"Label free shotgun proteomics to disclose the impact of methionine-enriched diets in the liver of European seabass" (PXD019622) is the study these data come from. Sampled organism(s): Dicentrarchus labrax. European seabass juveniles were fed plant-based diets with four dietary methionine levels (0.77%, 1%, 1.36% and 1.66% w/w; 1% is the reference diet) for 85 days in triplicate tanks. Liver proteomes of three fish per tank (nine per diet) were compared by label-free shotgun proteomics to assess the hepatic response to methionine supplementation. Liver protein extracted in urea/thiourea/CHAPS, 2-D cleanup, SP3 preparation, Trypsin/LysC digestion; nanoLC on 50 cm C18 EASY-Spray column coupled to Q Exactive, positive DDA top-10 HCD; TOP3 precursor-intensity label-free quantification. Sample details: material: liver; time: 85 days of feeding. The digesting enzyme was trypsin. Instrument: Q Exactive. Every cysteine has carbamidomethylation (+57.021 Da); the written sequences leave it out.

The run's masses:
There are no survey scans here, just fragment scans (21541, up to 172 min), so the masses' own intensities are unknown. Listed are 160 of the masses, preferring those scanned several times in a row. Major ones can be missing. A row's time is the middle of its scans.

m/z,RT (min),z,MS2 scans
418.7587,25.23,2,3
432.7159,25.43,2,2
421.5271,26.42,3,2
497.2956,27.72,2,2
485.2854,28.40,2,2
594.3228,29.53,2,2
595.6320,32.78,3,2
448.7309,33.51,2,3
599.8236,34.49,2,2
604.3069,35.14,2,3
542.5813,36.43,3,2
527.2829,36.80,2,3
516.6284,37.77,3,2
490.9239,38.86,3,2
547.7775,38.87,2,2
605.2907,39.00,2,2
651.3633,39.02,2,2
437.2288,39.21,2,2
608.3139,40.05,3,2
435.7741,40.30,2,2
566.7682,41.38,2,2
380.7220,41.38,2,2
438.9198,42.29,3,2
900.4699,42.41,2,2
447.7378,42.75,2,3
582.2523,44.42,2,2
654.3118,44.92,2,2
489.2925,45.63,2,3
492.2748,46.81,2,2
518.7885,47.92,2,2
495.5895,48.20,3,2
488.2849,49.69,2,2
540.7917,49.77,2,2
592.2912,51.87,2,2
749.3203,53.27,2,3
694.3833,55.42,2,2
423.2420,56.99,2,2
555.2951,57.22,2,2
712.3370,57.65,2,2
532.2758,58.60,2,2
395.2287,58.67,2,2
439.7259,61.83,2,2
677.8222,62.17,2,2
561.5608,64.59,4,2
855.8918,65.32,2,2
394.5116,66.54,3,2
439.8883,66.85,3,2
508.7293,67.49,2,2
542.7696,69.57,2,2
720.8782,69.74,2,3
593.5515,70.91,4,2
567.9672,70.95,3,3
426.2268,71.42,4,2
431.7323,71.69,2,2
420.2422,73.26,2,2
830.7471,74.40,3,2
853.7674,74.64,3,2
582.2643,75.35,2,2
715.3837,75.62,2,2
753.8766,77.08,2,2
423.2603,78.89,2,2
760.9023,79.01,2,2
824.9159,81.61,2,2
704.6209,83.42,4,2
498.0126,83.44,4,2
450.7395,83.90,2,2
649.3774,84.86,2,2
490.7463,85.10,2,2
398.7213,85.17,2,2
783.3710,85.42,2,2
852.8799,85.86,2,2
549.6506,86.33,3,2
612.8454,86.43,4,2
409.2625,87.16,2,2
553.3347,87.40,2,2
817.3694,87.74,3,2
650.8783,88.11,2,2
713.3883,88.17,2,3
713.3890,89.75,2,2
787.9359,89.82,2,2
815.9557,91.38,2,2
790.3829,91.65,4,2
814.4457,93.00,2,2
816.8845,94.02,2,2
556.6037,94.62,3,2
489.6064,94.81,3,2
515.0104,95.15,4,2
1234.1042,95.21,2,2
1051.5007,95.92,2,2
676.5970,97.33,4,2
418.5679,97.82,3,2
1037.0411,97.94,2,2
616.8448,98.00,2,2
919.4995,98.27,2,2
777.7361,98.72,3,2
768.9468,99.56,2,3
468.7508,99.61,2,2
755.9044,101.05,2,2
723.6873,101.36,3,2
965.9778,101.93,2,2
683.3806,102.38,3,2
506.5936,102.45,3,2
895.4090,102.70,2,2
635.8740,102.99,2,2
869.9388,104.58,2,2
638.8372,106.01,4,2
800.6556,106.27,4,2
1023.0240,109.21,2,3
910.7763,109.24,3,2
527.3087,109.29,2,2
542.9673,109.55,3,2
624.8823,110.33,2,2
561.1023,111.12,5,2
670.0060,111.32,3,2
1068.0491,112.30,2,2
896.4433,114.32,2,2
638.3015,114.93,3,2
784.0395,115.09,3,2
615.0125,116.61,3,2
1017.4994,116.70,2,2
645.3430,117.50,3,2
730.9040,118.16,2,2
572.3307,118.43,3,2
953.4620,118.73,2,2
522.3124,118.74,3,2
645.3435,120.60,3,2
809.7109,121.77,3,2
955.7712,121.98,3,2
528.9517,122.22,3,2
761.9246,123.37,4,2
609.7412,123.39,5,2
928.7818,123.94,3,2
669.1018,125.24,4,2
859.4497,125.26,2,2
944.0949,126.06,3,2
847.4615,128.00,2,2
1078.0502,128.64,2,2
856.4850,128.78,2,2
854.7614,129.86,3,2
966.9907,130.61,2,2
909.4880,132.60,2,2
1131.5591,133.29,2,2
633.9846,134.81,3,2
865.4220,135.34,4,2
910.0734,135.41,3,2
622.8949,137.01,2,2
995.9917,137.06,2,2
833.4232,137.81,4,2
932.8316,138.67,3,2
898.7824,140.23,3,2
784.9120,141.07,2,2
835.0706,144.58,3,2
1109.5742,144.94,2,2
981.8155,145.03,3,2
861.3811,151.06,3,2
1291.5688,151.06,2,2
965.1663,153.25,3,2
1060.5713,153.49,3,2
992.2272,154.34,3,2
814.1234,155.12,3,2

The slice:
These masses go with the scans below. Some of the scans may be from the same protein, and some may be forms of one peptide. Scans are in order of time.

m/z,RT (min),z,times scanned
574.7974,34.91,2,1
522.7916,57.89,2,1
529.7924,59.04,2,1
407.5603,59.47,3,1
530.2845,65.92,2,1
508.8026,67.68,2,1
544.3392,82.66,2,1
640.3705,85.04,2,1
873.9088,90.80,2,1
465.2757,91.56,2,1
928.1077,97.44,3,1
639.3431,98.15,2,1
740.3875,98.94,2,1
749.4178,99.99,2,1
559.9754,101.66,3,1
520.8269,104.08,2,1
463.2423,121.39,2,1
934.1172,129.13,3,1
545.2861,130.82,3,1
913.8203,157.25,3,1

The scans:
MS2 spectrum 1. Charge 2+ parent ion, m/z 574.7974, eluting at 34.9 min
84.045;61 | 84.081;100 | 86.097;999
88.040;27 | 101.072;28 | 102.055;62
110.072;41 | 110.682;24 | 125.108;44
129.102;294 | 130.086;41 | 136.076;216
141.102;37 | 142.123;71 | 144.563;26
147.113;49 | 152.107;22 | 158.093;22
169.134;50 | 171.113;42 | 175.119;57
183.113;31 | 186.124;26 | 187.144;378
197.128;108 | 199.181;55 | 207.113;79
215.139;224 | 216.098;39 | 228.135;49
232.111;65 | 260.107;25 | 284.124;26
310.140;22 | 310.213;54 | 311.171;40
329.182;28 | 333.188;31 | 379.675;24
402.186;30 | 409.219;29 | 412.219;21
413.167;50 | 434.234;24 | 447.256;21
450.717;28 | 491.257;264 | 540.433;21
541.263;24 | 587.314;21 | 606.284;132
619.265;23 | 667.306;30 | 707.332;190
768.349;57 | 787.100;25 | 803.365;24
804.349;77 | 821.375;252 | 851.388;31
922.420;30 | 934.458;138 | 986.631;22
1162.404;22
Sequences that fit:
#1 LTINTDGTTGR	99%
Source protein: Complement C3 (LOC127354389, A0A8C4HN87)
Annotation:
175.119 → y1 +R
333.188 → y3 +TG
434.234 → y4 +T
491.257 → y5 +G
606.284 → y6 +D
707.332 → y7 +T
821.375 → y8 +N
934.458 → y9 +I
215.139 → b2 +LT
158.093 → y1-NH3
803.365 → y8-H2O
804.349 → y8-NH3
402.186 → y8-H2O 2+
197.128 → b2-H2O
310.213 → b3-H2O
187.144 → a2
216.098 → int NT
228.135 → int IN
311.171 → int TIN-H2O
329.182 → int TIN
86.097 → imm L/I
88.040 → imm D

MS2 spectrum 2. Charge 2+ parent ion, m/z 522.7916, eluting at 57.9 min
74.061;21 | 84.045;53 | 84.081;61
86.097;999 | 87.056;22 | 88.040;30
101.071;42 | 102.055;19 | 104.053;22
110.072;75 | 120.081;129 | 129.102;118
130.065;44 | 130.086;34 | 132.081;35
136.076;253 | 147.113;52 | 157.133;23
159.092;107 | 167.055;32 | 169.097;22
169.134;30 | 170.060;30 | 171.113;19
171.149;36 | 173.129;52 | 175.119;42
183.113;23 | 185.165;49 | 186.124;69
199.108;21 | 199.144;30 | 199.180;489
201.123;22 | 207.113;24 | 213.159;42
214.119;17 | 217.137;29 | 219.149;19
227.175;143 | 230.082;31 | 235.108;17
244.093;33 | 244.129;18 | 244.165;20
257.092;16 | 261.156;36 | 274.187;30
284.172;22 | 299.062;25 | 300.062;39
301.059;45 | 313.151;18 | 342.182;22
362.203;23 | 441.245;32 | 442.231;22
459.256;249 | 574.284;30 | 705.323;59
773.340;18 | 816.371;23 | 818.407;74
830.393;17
Sequences that fit:
#1 IIIMDPTNK	99%
Source protein: Complement C3 (LOC127354389, A0A8C4HN87)
Annotation:
147.113 → y1 +K
261.156 → y2 +N
362.203 → y3 +T
459.256 → y4 +P
574.284 → y5 +D
705.323 → y6 +M
818.407 → y7 +I
227.175 → b2 +II
129.102 → y1-H2O
130.086 → y1-NH3
244.129 → y2-NH3
441.245 → y4-H2O
442.231 → y4-NH3
199.180 → a2
171.113 → int PT-CO
199.108 → int PT
313.151 → int PTN
74.061 → imm T
84.081 → imm K-NH3
86.097 → imm L/I
87.056 → imm N
88.040 → imm D
104.053 → imm M

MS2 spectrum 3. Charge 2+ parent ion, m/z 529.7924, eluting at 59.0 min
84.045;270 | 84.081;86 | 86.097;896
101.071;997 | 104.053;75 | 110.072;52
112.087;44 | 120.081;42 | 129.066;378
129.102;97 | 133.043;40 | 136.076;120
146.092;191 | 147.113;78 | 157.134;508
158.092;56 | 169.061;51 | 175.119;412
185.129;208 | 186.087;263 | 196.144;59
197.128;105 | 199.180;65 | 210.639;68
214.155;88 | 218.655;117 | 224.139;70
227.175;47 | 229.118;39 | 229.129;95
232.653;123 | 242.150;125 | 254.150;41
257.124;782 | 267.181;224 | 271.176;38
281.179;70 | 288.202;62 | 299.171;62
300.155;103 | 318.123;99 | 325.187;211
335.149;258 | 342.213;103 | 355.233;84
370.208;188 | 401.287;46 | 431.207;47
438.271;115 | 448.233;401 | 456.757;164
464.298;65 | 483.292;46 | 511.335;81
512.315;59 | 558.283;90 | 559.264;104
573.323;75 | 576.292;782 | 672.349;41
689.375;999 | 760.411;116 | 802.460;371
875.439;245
Sequences that fit:
#1 AGQLLQLCR	99%
Source protein: Complement C3 (LOC127354389, A0A8C4HN87)
Annotation:
175.119 → y1 +R
335.149 → y2 +C
448.233 → y3 +L
576.292 → y4 +Q
689.375 → y5 +L
802.460 → y6 +L
129.066 → b2 +AG
257.124 → b3 +Q
370.208 → b4 +L
483.292 → b5 +L
158.092 → y1-NH3
318.123 → y2-NH3
431.207 → y3-NH3
558.283 → y4-H2O
559.264 → y4-NH3
672.349 → y5-NH3
101.071 → a2
229.129 → a3
342.213 → a4
186.087 → int GQ
199.180 → int LL-CO
214.155 → int QL-CO
227.175 → int LL
242.150 → int QL
299.171 → int GQL
355.233 → int QLL
84.045 → imm Q-NH3
86.097 → imm L/I
112.087 → imm R-NH3
133.043 → imm C(cam)

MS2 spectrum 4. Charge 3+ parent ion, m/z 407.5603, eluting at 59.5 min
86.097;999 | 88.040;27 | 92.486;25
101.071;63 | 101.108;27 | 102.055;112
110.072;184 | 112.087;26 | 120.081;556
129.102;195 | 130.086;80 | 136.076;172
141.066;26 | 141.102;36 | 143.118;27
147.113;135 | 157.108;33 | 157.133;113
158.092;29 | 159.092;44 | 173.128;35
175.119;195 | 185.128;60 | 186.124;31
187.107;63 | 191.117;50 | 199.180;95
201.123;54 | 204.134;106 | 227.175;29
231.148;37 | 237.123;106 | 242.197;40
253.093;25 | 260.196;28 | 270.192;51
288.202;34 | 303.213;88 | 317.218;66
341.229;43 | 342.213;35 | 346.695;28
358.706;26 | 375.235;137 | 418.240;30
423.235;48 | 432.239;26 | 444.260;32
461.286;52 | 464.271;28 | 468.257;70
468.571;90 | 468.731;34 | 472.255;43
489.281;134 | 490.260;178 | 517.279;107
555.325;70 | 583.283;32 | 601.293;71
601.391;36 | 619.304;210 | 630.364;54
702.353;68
Sequences that fit:
#1 KVNFLEDSLR	99%
Source protein: Motile sperm domain containing 2 (mospd2, A0A8C4IR81)
Annotation:
175.119 → y1 +R
288.202 → y2 +L
375.235 → y3 +S
490.260 → y4 +D
619.304 → y5 +E
342.213 → b3 +KVN
489.281 → b4 +F
157.108 → y1-H2O
158.092 → y1-NH3
270.192 → y2-H2O
237.123 → y4-NH3 2+
601.293 → y5-H2O
472.255 → b4-NH3
101.108 → a1
461.286 → a4
173.128 → int SL-CO
201.123 → int SL
86.097 → imm L/I
88.040 → imm D
102.055 → imm E
112.087 → imm R-NH3
120.081 → imm F

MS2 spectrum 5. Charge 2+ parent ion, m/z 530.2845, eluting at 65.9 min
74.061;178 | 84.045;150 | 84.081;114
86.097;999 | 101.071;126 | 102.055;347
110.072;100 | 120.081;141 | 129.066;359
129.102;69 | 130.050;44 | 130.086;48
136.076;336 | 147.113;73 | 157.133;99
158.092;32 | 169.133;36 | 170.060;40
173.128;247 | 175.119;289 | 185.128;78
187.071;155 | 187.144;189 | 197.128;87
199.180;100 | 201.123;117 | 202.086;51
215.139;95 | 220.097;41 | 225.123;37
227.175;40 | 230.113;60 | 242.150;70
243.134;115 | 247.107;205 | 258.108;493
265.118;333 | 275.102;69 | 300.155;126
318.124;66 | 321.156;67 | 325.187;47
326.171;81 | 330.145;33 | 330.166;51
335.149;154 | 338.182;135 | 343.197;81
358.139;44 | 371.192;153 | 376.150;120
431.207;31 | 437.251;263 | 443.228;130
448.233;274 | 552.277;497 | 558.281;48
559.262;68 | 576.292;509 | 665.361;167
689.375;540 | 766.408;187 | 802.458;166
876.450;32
Against scan 3, this peptide measures about 0.98 Da heavier. Recurring here: that scan's b2, y1, y2, y3, y4, y5 and y6. Shifted by that mass: that scan's b3 to 258.108, b4 to 371.192.
Sequences that fit:
#1 AGQ(+0.98)LLQLCR	98%
Source protein: Complement C3 (LOC127354389, A0A8C4HN87)
Annotation:
175.119 → y1 +R
335.149 → y2 +C
448.233 → y3 +L
576.292 → y4 +Q
689.375 → y5 +L
802.458 → y6 +L
129.066 → b2 +AG
258.108 → b3 +Q(+0.98)
371.192 → b4 +L
158.092 → y1-NH3
318.124 → y2-NH3
431.207 → y3-NH3
558.281 → y4-H2O
559.262 → y4-NH3
101.071 → a2
230.113 → a3
343.197 → a4
187.071 → int GQ(+0.98)
199.180 → int LL-CO
215.139 → int Q(+0.98)L-CO
227.175 → int LL
242.150 → int LQ
243.134 → int Q(+0.98)L
300.155 → int GQ(+0.98)L
84.045 → imm Q-NH3
86.097 → imm L/I

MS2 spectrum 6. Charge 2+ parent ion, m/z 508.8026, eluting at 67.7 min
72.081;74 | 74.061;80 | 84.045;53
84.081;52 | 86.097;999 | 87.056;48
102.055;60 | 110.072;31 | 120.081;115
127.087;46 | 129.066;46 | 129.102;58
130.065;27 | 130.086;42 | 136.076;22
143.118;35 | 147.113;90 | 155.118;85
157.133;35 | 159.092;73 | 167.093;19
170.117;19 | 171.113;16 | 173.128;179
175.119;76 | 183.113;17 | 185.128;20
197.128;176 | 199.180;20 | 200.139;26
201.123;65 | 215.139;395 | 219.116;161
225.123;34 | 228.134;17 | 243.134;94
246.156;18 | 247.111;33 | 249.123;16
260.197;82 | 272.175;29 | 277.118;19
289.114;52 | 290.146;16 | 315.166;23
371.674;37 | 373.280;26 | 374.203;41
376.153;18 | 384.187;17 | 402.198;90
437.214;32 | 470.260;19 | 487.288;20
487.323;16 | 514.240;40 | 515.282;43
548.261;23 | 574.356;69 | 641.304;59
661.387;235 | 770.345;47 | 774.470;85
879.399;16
Sequences that fit:
#1 EIISSNILK	99%
Source protein: Complement C3 (LOC127354389, A0A8C4HN87)
Annotation:
147.113 → y1 +K
260.197 → y2 +L
373.280 → y3 +I
487.323 → y4 +N
574.356 → y5 +S
661.387 → y6 +S
774.470 → y7 +I
243.134 → b2 +EI
129.102 → y1-H2O
130.086 → y1-NH3
225.123 → b2-H2O
102.055 → a1
215.139 → a2
173.128 → int IS-CO
183.113 → int IS-H2O
200.139 → int NI-CO
201.123 → int IS
228.134 → int NI
289.114 → int SSN
315.166 → int SNI
402.198 → int ISSN
84.045 → imm E-H2O
84.081 → imm K-NH3
86.097 → imm L/I
87.056 → imm N
Looks chimeric with: M(+15.99)VEGFFDR (2+), giving y1 175.119, b2 247.111, y2 290.146, b3 376.153, y3 437.214, y5 641.304, y6 770.345

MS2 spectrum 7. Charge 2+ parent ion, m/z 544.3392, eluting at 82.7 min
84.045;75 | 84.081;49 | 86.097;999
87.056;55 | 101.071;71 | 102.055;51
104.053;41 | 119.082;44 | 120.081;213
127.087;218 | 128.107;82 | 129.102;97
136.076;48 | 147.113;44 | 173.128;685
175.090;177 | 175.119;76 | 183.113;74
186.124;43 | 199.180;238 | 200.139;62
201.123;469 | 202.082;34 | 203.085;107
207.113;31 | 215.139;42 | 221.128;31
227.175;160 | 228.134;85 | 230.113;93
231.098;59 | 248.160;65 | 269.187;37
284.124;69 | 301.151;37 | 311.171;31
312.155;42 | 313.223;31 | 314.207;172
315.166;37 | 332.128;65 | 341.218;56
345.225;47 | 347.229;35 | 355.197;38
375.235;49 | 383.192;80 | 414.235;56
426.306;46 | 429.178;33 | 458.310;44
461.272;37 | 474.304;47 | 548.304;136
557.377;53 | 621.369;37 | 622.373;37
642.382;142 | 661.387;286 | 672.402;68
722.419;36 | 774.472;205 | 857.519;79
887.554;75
Sequences that fit:
#1 SLIILSNVTK	99%
Source protein: Motile sperm domain containing 2 (mospd2, A0A8C4IR81)
Annotation:
147.113 → y1 +K
248.160 → y2 +T
347.229 → y3 +V
461.272 → y4 +N
548.304 → y5 +S
661.387 → y6 +L
774.472 → y7 +I
887.554 → y8 +I
201.123 → b2 +SL
314.207 → b3 +I
129.102 → y1-H2O
183.113 → b2-H2O
173.128 → a2
199.180 → int LI-CO
202.082 → int SN
227.175 → int LI
301.151 → int SNV
315.166 → int LSN
414.235 → int LSNV
84.081 → imm K-NH3
86.097 → imm L/I
87.056 → imm N
Looks chimeric with: VTQVTEIGKDVIGLR (3+), giving y1 175.119, y3 345.225, y4 458.310, y5 557.377, y6 672.402, y8 857.519

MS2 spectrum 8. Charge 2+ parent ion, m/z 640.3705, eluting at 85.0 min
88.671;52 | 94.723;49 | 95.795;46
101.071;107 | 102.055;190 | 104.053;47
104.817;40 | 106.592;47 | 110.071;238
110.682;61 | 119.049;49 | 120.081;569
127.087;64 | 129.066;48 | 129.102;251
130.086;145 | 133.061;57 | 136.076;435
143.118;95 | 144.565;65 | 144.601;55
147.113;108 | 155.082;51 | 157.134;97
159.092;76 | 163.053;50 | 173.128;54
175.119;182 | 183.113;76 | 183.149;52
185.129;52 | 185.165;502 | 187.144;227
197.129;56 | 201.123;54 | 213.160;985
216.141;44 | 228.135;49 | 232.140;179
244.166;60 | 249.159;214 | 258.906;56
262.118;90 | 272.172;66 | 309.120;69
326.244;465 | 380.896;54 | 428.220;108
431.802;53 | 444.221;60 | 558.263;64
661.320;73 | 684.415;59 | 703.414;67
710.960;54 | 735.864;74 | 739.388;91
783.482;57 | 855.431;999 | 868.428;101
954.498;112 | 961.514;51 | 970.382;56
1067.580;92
Sequences that fit:
#1 IVIVPSINPDGR	99%
Source protein: Carboxypeptidase D, a (cpda, A0A8C4E399)
Annotation:
175.119 → y1 +R
232.140 → y2 +G
444.221 → y4 +PD
558.263 → y5 +N
855.431 → y8 +PSI
428.220 → y8 2+
954.498 → y9 +V
1067.580 → y10 +I
213.160 → b2 +IV
326.244 → b3 +I
185.165 → a2
173.128 → int SI-CO
183.113 → int SI-H2O
197.129 → int VP
201.123 → int SI
228.135 → int IN

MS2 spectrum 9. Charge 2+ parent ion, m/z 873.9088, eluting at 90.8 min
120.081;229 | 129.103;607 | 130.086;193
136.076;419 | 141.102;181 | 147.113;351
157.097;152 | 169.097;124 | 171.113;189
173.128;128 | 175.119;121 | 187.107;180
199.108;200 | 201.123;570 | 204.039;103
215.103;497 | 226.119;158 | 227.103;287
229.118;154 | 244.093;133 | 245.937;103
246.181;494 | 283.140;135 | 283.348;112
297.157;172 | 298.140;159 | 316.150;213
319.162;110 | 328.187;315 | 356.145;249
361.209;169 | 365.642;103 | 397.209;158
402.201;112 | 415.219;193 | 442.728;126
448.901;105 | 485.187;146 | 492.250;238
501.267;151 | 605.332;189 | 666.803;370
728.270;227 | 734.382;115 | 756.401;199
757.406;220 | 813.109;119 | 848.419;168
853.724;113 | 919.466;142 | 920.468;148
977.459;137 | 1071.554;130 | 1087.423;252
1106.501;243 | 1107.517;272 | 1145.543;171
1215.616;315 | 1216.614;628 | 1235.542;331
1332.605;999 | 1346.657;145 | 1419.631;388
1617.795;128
Sequences that fit:
#1 VDISPEEENELMDVK	99%
Source protein: peptidylprolyl isomerase (A0A8C4E626)
Annotation:
147.113 → y1 +K
246.181 → y2 +V
361.209 → y3 +D
492.250 → y4 +M
605.332 → y5 +L
734.382 → y6 +E
848.419 → y7 +N
977.459 → y8 +E
1106.501 → y9 +E
1235.542 → y10 +E
1332.605 → y11 +P
666.803 → y11 2+
1419.631 → y12 +S
215.103 → b2 +VD
328.187 → b3 +I
415.219 → b4 +S
129.103 → y1-H2O
130.086 → y1-NH3
397.209 → b4-H2O
187.107 → a2
298.140 → int DIS-H2O
316.150 → int DIS
356.145 → int PEE
485.187 → int PEEE
728.270 → int PEEENE

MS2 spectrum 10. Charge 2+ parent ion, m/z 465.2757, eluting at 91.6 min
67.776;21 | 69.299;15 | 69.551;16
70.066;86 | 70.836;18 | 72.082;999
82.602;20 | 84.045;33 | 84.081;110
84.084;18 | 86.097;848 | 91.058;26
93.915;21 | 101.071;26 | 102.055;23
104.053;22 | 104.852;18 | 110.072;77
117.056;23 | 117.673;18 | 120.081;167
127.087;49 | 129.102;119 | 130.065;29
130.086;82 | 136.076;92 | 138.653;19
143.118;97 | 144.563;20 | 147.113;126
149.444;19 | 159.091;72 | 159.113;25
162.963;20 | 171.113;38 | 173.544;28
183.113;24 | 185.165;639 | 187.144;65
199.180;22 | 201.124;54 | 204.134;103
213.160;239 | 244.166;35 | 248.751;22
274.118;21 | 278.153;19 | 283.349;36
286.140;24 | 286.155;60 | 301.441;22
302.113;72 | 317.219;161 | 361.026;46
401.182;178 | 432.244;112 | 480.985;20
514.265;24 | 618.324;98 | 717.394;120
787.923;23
Sequences that fit:
#1 VLVWDIGK	99%
Source protein: AP-3 complex subunit mu-1 (ap3m1, A0A8P4FZ12)
Annotation:
147.113 → y1 +K
204.134 → y2 +G
317.219 → y3 +I
432.244 → y4 +D
618.324 → y5 +W
717.394 → y6 +V
213.160 → b2 +VL
129.102 → y1-H2O
130.086 → y1-NH3
185.165 → a2
143.118 → int IG-CO
171.113 → int IG
274.118 → int WD-CO
286.140 → int DIG
286.155 → int VW
302.113 → int WD
401.182 → int VWD
514.265 → int LVWD
72.082 → imm V
84.081 → imm K-NH3
86.097 → imm L/I
159.091 → imm W

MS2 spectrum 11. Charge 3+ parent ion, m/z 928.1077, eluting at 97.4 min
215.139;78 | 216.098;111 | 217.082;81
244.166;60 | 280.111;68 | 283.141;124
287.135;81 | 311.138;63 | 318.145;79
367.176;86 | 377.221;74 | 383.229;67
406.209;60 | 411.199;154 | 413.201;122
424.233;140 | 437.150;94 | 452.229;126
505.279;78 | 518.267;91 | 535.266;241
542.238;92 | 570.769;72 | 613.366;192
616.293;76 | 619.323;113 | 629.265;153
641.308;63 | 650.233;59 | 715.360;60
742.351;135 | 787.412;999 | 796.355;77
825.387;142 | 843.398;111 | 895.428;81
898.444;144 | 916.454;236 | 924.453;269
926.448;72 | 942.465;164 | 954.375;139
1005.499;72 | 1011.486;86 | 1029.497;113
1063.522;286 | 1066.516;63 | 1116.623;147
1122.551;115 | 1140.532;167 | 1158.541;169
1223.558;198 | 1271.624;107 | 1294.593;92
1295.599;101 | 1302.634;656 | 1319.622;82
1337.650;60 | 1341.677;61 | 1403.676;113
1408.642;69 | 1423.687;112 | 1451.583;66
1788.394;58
Sequences that fit: unidentified

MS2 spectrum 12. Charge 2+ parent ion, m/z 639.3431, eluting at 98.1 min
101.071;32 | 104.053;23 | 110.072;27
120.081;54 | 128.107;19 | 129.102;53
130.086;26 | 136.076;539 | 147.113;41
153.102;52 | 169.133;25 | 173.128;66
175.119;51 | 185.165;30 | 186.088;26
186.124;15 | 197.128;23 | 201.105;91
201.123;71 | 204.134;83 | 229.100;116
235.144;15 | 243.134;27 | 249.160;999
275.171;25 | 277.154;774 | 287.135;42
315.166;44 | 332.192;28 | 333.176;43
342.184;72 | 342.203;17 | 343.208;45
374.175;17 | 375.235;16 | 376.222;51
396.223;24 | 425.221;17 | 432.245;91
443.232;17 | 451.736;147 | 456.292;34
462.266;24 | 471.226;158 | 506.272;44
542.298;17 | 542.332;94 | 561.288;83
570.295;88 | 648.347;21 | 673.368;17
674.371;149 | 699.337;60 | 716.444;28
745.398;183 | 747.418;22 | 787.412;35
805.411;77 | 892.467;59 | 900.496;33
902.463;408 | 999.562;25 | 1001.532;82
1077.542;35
Sequences that fit:
#1 YIVPMIEVEGK	99%
Source protein: alcohol dehydrogenase (NADP(+)) (akr1a1b, A0A8P4GBU0)
Annotation:
147.113 → y1 +K
204.134 → y2 +G
333.176 → y3 +E
432.245 → y4 +V
561.288 → y5 +E
674.371 → y6 +I
805.411 → y7 +M
902.463 → y8 +P
451.736 → y8 2+
1001.532 → y9 +V
277.154 → b2 +YI
376.222 → b3 +V
129.102 → y1-H2O
130.086 → y1-NH3
186.124 → y2-H2O
315.166 → y3-H2O
249.160 → a2
169.133 → int VP-CO
197.128 → int VP
201.105 → int PM-CO
229.100 → int PM
243.134 → int IE
342.184 → int PMI
342.203 → int IEV
374.175 → int MIE
471.226 → int PMIE
570.295 → int PMIEV
699.337 → int PMIEVE
104.053 → imm M
136.076 → imm Y

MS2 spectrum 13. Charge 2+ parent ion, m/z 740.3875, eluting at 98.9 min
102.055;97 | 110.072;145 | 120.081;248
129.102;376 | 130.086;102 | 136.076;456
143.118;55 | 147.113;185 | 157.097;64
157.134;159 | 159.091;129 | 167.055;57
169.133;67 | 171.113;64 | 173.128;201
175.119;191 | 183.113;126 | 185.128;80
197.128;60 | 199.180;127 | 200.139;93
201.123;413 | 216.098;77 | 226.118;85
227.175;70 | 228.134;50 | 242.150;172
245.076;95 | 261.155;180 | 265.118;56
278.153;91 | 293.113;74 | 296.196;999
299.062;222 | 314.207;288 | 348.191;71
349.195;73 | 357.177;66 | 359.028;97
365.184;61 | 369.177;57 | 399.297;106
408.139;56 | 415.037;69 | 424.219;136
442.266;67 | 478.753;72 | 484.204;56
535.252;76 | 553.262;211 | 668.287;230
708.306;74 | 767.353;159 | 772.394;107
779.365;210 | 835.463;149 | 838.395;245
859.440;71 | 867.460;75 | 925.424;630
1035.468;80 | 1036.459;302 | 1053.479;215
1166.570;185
Sequences that fit:
#1 LSLLQSAVDEYNK	99%
Source protein: Vacuolar protein sorting-associated protein 16 homolog (vps16, A0A8C4HHC2)
Annotation:
147.113 → y1 +K
261.155 → y2 +N
424.219 → y3 +Y
553.262 → y4 +E
668.287 → y5 +D
767.353 → y6 +V
838.395 → y7 +A
925.424 → y8 +S
1053.479 → y9 +Q
1166.570 → y10 +L
201.123 → b2 +LS
314.207 → b3 +L
129.102 → y1-H2O
130.086 → y1-NH3
535.252 → y4-H2O
1035.468 → y9-H2O
1036.459 → y9-NH3
183.113 → b2-H2O
296.196 → b3-H2O
173.128 → a2
143.118 → int AV-CO
171.113 → int AV
199.180 → int LL-CO
216.098 → int QS
227.175 → int LL
242.150 → int LQ
245.076 → int DE
265.118 → int EY-CO
293.113 → int EY
408.139 → int DEY
442.266 → int SLLQ
102.055 → imm E
136.076 → imm Y

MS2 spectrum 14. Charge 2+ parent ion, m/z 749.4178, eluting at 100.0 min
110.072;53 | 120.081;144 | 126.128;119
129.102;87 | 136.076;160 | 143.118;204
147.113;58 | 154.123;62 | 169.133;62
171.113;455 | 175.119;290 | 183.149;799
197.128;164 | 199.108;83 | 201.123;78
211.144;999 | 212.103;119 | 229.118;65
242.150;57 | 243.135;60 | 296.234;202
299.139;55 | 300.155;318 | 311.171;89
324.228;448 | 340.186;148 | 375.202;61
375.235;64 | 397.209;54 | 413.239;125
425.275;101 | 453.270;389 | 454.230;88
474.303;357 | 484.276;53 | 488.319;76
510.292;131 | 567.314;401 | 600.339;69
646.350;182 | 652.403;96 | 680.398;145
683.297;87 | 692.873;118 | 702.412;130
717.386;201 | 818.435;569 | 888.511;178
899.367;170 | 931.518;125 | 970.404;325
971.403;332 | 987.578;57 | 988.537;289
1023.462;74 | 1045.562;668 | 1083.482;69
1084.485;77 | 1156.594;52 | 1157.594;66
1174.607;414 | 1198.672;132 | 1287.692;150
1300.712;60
Sequences that fit: not identified

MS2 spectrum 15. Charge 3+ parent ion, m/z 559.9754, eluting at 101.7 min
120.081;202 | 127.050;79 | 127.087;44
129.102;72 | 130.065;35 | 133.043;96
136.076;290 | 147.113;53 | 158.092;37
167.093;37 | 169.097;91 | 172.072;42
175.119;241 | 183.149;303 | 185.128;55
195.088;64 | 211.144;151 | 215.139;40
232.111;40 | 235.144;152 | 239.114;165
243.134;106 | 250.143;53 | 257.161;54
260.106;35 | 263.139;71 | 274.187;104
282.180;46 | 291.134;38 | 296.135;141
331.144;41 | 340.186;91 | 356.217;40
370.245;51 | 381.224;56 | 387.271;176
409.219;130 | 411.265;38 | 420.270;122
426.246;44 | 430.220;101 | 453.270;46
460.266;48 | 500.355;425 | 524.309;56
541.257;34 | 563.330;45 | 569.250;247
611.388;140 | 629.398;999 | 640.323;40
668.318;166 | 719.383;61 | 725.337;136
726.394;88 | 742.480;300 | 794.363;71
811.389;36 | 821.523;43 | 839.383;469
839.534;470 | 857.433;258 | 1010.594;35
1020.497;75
Sequences that fit:
#1 THGICVGNPLEIIVR	99%
Source protein: Complement C3 (LOC127354389, A0A8C4HN87)
Annotation:
175.119 → y1 +R
274.187 → y2 +V
387.271 → y3 +I
500.355 → y4 +I
629.398 → y5 +E
742.480 → y6 +L
839.534 → y7 +P
420.270 → y7 2+
1010.594 → y9 +GN
239.114 → b2 +TH
296.135 → b3 +G
409.219 → b4 +I
569.250 → b5 +C
668.318 → b6 +V
725.337 → b7 +G
839.383 → b8 +N
158.092 → y1-NH3
257.161 → y2-NH3
370.245 → y3-NH3
611.388 → y5-H2O
821.523 → y7-H2O
411.265 → y7-H2O 2+
381.224 → a4
541.257 → a5
640.323 → a6
811.389 → a8
167.093 → int HG-CO
172.072 → int GN
183.149 → int PL-CO
195.088 → int HG
211.144 → int PL
215.139 → int LE-CO
232.111 → int CV-CO
243.134 → int LE
260.106 → int CV
331.144 → int GIC
340.186 → int PLE
356.217 → int LEI
453.270 → int PLEI
133.043 → imm C(cam)

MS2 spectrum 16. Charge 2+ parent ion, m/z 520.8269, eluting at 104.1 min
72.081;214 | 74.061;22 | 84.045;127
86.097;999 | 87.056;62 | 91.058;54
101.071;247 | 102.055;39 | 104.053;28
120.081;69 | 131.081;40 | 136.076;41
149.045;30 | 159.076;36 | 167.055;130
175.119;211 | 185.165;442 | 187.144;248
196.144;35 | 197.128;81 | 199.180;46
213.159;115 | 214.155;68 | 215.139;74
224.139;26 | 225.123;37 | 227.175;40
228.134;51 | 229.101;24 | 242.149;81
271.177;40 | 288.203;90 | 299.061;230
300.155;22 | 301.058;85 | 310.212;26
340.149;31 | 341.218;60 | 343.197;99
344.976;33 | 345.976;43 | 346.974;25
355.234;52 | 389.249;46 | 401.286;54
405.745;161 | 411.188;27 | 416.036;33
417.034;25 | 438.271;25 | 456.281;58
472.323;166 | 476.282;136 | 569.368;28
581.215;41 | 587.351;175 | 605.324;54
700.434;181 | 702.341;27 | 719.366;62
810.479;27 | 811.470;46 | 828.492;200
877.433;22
Sequences that fit:
#1 IVQLDALLR	99%
Source protein: Proteasome activator complex subunit 2 (psme2, A0A8P4K118)
Annotation:
175.119 → y1 +R
288.203 → y2 +L
401.286 → y3 +L
472.323 → y4 +A
587.351 → y5 +D
700.434 → y6 +L
828.492 → y7 +Q
213.159 → b2 +IV
341.218 → b3 +Q
271.177 → y2-NH3
810.479 → y7-H2O
811.470 → y7-NH3
405.745 → y7-H2O 2+
185.165 → a2
199.180 → int LL-CO
214.155 → int QL-CO
227.175 → int LL
228.134 → int VQ
242.149 → int QL
300.155 → int LDA
72.081 → imm V
84.045 → imm Q-NH3
86.097 → imm L/I
101.071 → imm Q

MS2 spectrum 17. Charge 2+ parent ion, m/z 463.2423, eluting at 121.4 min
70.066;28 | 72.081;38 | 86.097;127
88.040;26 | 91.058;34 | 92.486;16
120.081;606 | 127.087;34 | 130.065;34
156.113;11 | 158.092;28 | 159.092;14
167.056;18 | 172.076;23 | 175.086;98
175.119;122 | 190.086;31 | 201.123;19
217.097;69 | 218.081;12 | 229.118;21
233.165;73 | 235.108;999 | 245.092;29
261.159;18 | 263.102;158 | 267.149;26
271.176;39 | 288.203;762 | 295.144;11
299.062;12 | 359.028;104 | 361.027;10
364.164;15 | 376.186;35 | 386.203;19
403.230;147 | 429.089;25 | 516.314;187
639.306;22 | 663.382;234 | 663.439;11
Sequences that fit:
#1 DFFIDLR	99%
Source protein: Complement C3 (LOC127354389, A0A8C4HN87)
Annotation:
175.119 → y1 +R
288.203 → y2 +L
403.230 → y3 +D
516.314 → y4 +I
663.382 → y5 +F
263.102 → b2 +DF
158.092 → y1-NH3
271.176 → y2-NH3
386.203 → y3-NH3
245.092 → b2-H2O
88.040 → a1
235.108 → a2
201.123 → int ID-CO
229.118 → int ID
233.165 → int FI-CO
261.159 → int FI
267.149 → int FF-CO
295.144 → int FF
376.186 → int FID
86.097 → imm L/I
120.081 → imm F

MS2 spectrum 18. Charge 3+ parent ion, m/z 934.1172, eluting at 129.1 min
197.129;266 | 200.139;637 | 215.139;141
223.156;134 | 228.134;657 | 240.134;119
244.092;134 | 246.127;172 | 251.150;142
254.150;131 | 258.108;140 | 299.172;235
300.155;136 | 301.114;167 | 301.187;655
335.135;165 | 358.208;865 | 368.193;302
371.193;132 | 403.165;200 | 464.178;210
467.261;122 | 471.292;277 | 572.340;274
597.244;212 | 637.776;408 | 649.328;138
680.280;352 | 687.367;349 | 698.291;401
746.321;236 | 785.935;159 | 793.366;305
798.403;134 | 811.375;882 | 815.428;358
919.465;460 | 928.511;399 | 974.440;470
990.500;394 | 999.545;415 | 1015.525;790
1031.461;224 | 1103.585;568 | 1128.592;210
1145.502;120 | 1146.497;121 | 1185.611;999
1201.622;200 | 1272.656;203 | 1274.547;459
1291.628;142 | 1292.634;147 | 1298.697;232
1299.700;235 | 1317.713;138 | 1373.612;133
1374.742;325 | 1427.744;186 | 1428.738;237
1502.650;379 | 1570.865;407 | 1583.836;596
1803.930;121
Sequences that fit:
#1 HIDCATIYGNEVEIGEALQDTLGPGK	99%
Source protein: alcohol dehydrogenase (NADP(+)) (akr1a1b, A0A8P4GBU0)
Annotation:
301.187 → y3 +PGK
358.208 → y4 +G
471.292 → y5 +L
572.340 → y6 +T
687.367 → y7 +D
815.428 → y8 +Q
928.511 → y9 +L
999.545 → y10 +A
1128.592 → y11 +E
1185.611 → y12 +G
1298.697 → y13 +I
1427.744 → y14 +E
251.150 → b2 +HI
597.244 → b5 +DCA
698.291 → b6 +T
811.375 → b7 +I
974.440 → b8 +Y
1031.461 → b9 +G
1145.502 → b10 +N
1274.547 → b11 +E
637.776 → b11 2+
1373.612 → b12 +V
1502.650 → b13 +E
798.403 → y8-NH3
680.280 → b6-H2O
793.366 → b7-H2O
223.156 → a2
197.129 → int TI-H2O
215.139 → int TI
244.092 → int NE
258.108 → int GEA
300.155 → int EIG
301.114 → int GNE
335.135 → int YGN
371.193 → int IGEA
464.178 → int YGNE
1146.497 → b10 isotope
1299.700 → y13 isotope
1428.738 → y14 isotope

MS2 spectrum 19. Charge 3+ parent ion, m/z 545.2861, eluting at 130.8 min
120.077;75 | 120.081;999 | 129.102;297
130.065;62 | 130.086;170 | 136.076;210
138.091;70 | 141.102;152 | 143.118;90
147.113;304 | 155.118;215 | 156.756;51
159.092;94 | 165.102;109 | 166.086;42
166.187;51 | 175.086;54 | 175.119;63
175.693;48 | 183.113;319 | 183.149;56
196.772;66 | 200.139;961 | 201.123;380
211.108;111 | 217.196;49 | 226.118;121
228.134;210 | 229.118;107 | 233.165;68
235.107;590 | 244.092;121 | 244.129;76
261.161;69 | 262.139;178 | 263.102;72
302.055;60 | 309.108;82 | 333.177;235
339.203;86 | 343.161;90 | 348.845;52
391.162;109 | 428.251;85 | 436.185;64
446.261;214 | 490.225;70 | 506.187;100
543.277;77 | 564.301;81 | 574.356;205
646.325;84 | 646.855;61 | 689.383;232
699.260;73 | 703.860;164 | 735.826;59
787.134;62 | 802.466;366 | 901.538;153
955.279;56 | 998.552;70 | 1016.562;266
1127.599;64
Sequences that fit:
#1 NLDFQDVLDKLADK	99%
Source protein: RNA-splicing ligase RtcB homolog (RTCB, A0A8P4K0Z3)
Annotation:
147.113 → y1 +K
262.139 → y2 +D
333.177 → y3 +A
446.261 → y4 +L
574.356 → y5 +K
689.383 → y6 +D
802.466 → y7 +L
901.538 → y8 +V
1016.562 → y9 +D
703.860 → y12 2+ +DFQ
228.134 → b2 +NL
343.161 → b3 +D
490.225 → b4 +F
129.102 → y1-H2O
130.086 → y1-NH3
244.129 → y2-H2O
428.251 → y4-H2O
998.552 → y9-H2O
1127.599 → y10-NH3
564.301 → y10-NH3 2+
211.108 → b2-NH3
200.139 → a2
201.123 → int LD-CO
229.118 → int LD
235.107 → int DF-CO
244.092 → int QD
263.102 → int DF
391.162 → int DFQ
506.187 → int DFQD
120.081 → imm F

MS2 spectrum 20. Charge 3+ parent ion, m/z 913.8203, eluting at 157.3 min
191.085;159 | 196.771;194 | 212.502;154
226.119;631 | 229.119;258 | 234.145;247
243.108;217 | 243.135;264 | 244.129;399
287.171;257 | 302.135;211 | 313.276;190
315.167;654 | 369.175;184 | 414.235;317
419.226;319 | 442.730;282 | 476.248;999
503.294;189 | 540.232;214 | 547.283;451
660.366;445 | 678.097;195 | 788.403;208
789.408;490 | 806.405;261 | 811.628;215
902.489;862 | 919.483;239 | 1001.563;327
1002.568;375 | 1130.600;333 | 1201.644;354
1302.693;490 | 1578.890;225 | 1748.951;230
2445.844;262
Sequences that fit:
#1 ATAAVYSAAILEYLTAEVLELAGNASK	99%
Source protein: Histone H2A (LOC127379235, A0A8C4HU08)
Annotation:
234.145 → y2 +SK
419.226 → y4 +NA
476.248 → y5 +G
547.283 → y6 +A
660.366 → y7 +L
789.408 → y8 +E
902.489 → y9 +L
1001.563 → y10 +V
1130.600 → y11 +E
1201.644 → y12 +A
1302.693 → y13 +T
244.129 → b3 +ATA
315.167 → b4 +A
414.235 → b5 +V
806.405 → b9
919.483 → b10 +I
287.171 → y3-H2O
226.119 → b3-H2O
788.403 → b9-H2O
229.119 → int EV
243.108 → int AGN
243.135 → int LE
302.135 → int TAE
1002.568 → y10 isotope

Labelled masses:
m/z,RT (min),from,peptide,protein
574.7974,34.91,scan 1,LTINTDGTTGR,Complement C3 (A0A8C4HN87)
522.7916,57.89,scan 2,IIIMDPTNK,Complement C3 (A0A8C4HN87)
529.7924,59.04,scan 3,AGQLLQLCR,Complement C3 (A0A8C4HN87)
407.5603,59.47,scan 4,KVNFLEDSLR,mospd2
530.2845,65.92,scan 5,AGQ(+0.98)LLQLCR,Complement C3 (A0A8C4HN87)
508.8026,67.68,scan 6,EIISSNILK,Complement C3 (A0A8C4HN87)
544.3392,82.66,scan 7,SLIILSNVTK,mospd2
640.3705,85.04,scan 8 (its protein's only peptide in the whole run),IVIVPSINPDGR,cpda (rests on one peptide)
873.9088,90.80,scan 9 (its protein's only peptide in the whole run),VDISPEEENELMDVK,peptidylprolyl isomerase (A0A8C4E626) (rests on one peptide)
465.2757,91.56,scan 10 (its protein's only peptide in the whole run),VLVWDIGK,ap3m1 (rests on one peptide)
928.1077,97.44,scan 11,unknown,-
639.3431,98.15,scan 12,YIVPMIEVEGK,akr1a1b
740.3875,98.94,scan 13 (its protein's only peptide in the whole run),LSLLQSAVDEYNK,vps16 (rests on one peptide)
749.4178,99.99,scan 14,unknown,-
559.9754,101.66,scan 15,THGICVGNPLEIIVR,Complement C3 (A0A8C4HN87)
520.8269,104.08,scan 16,IVQLDALLR,psme2
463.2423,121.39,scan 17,DFFIDLR,Complement C3 (A0A8C4HN87)
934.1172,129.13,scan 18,HIDCATIYGNEVEIGEALQDTLGPGK,akr1a1b
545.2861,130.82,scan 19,NLDFQDVLDKLADK,RTCB
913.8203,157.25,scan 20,ATAAVYSAAILEYLTAEVLELAGNASK,Histone H2A (A0A8C4HU08)

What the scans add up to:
- Scans 1, 2, 3, 5, 6, 15 and 17: 6 peptides of Complement C3 (LOC127354389, A0A8C4HN87). These scans cover residues 409-419, 797-811, 813-819, 927-935, 943-951 and 1470-1478 of its 1641 residues.
- Scans 4 and 7: 2 peptides of Motile sperm domain containing 2 (mospd2, A0A8C4IR81). These scans cover residues 296-305 and 352-361 of its 524 residues.
- Scans 12 and 18: 2 peptides of alcohol dehydrogenase (NADP(+)) (akr1a1b, A0A8P4GBU0). These scans cover residues 42-67 and 297-307 of its 324 residues.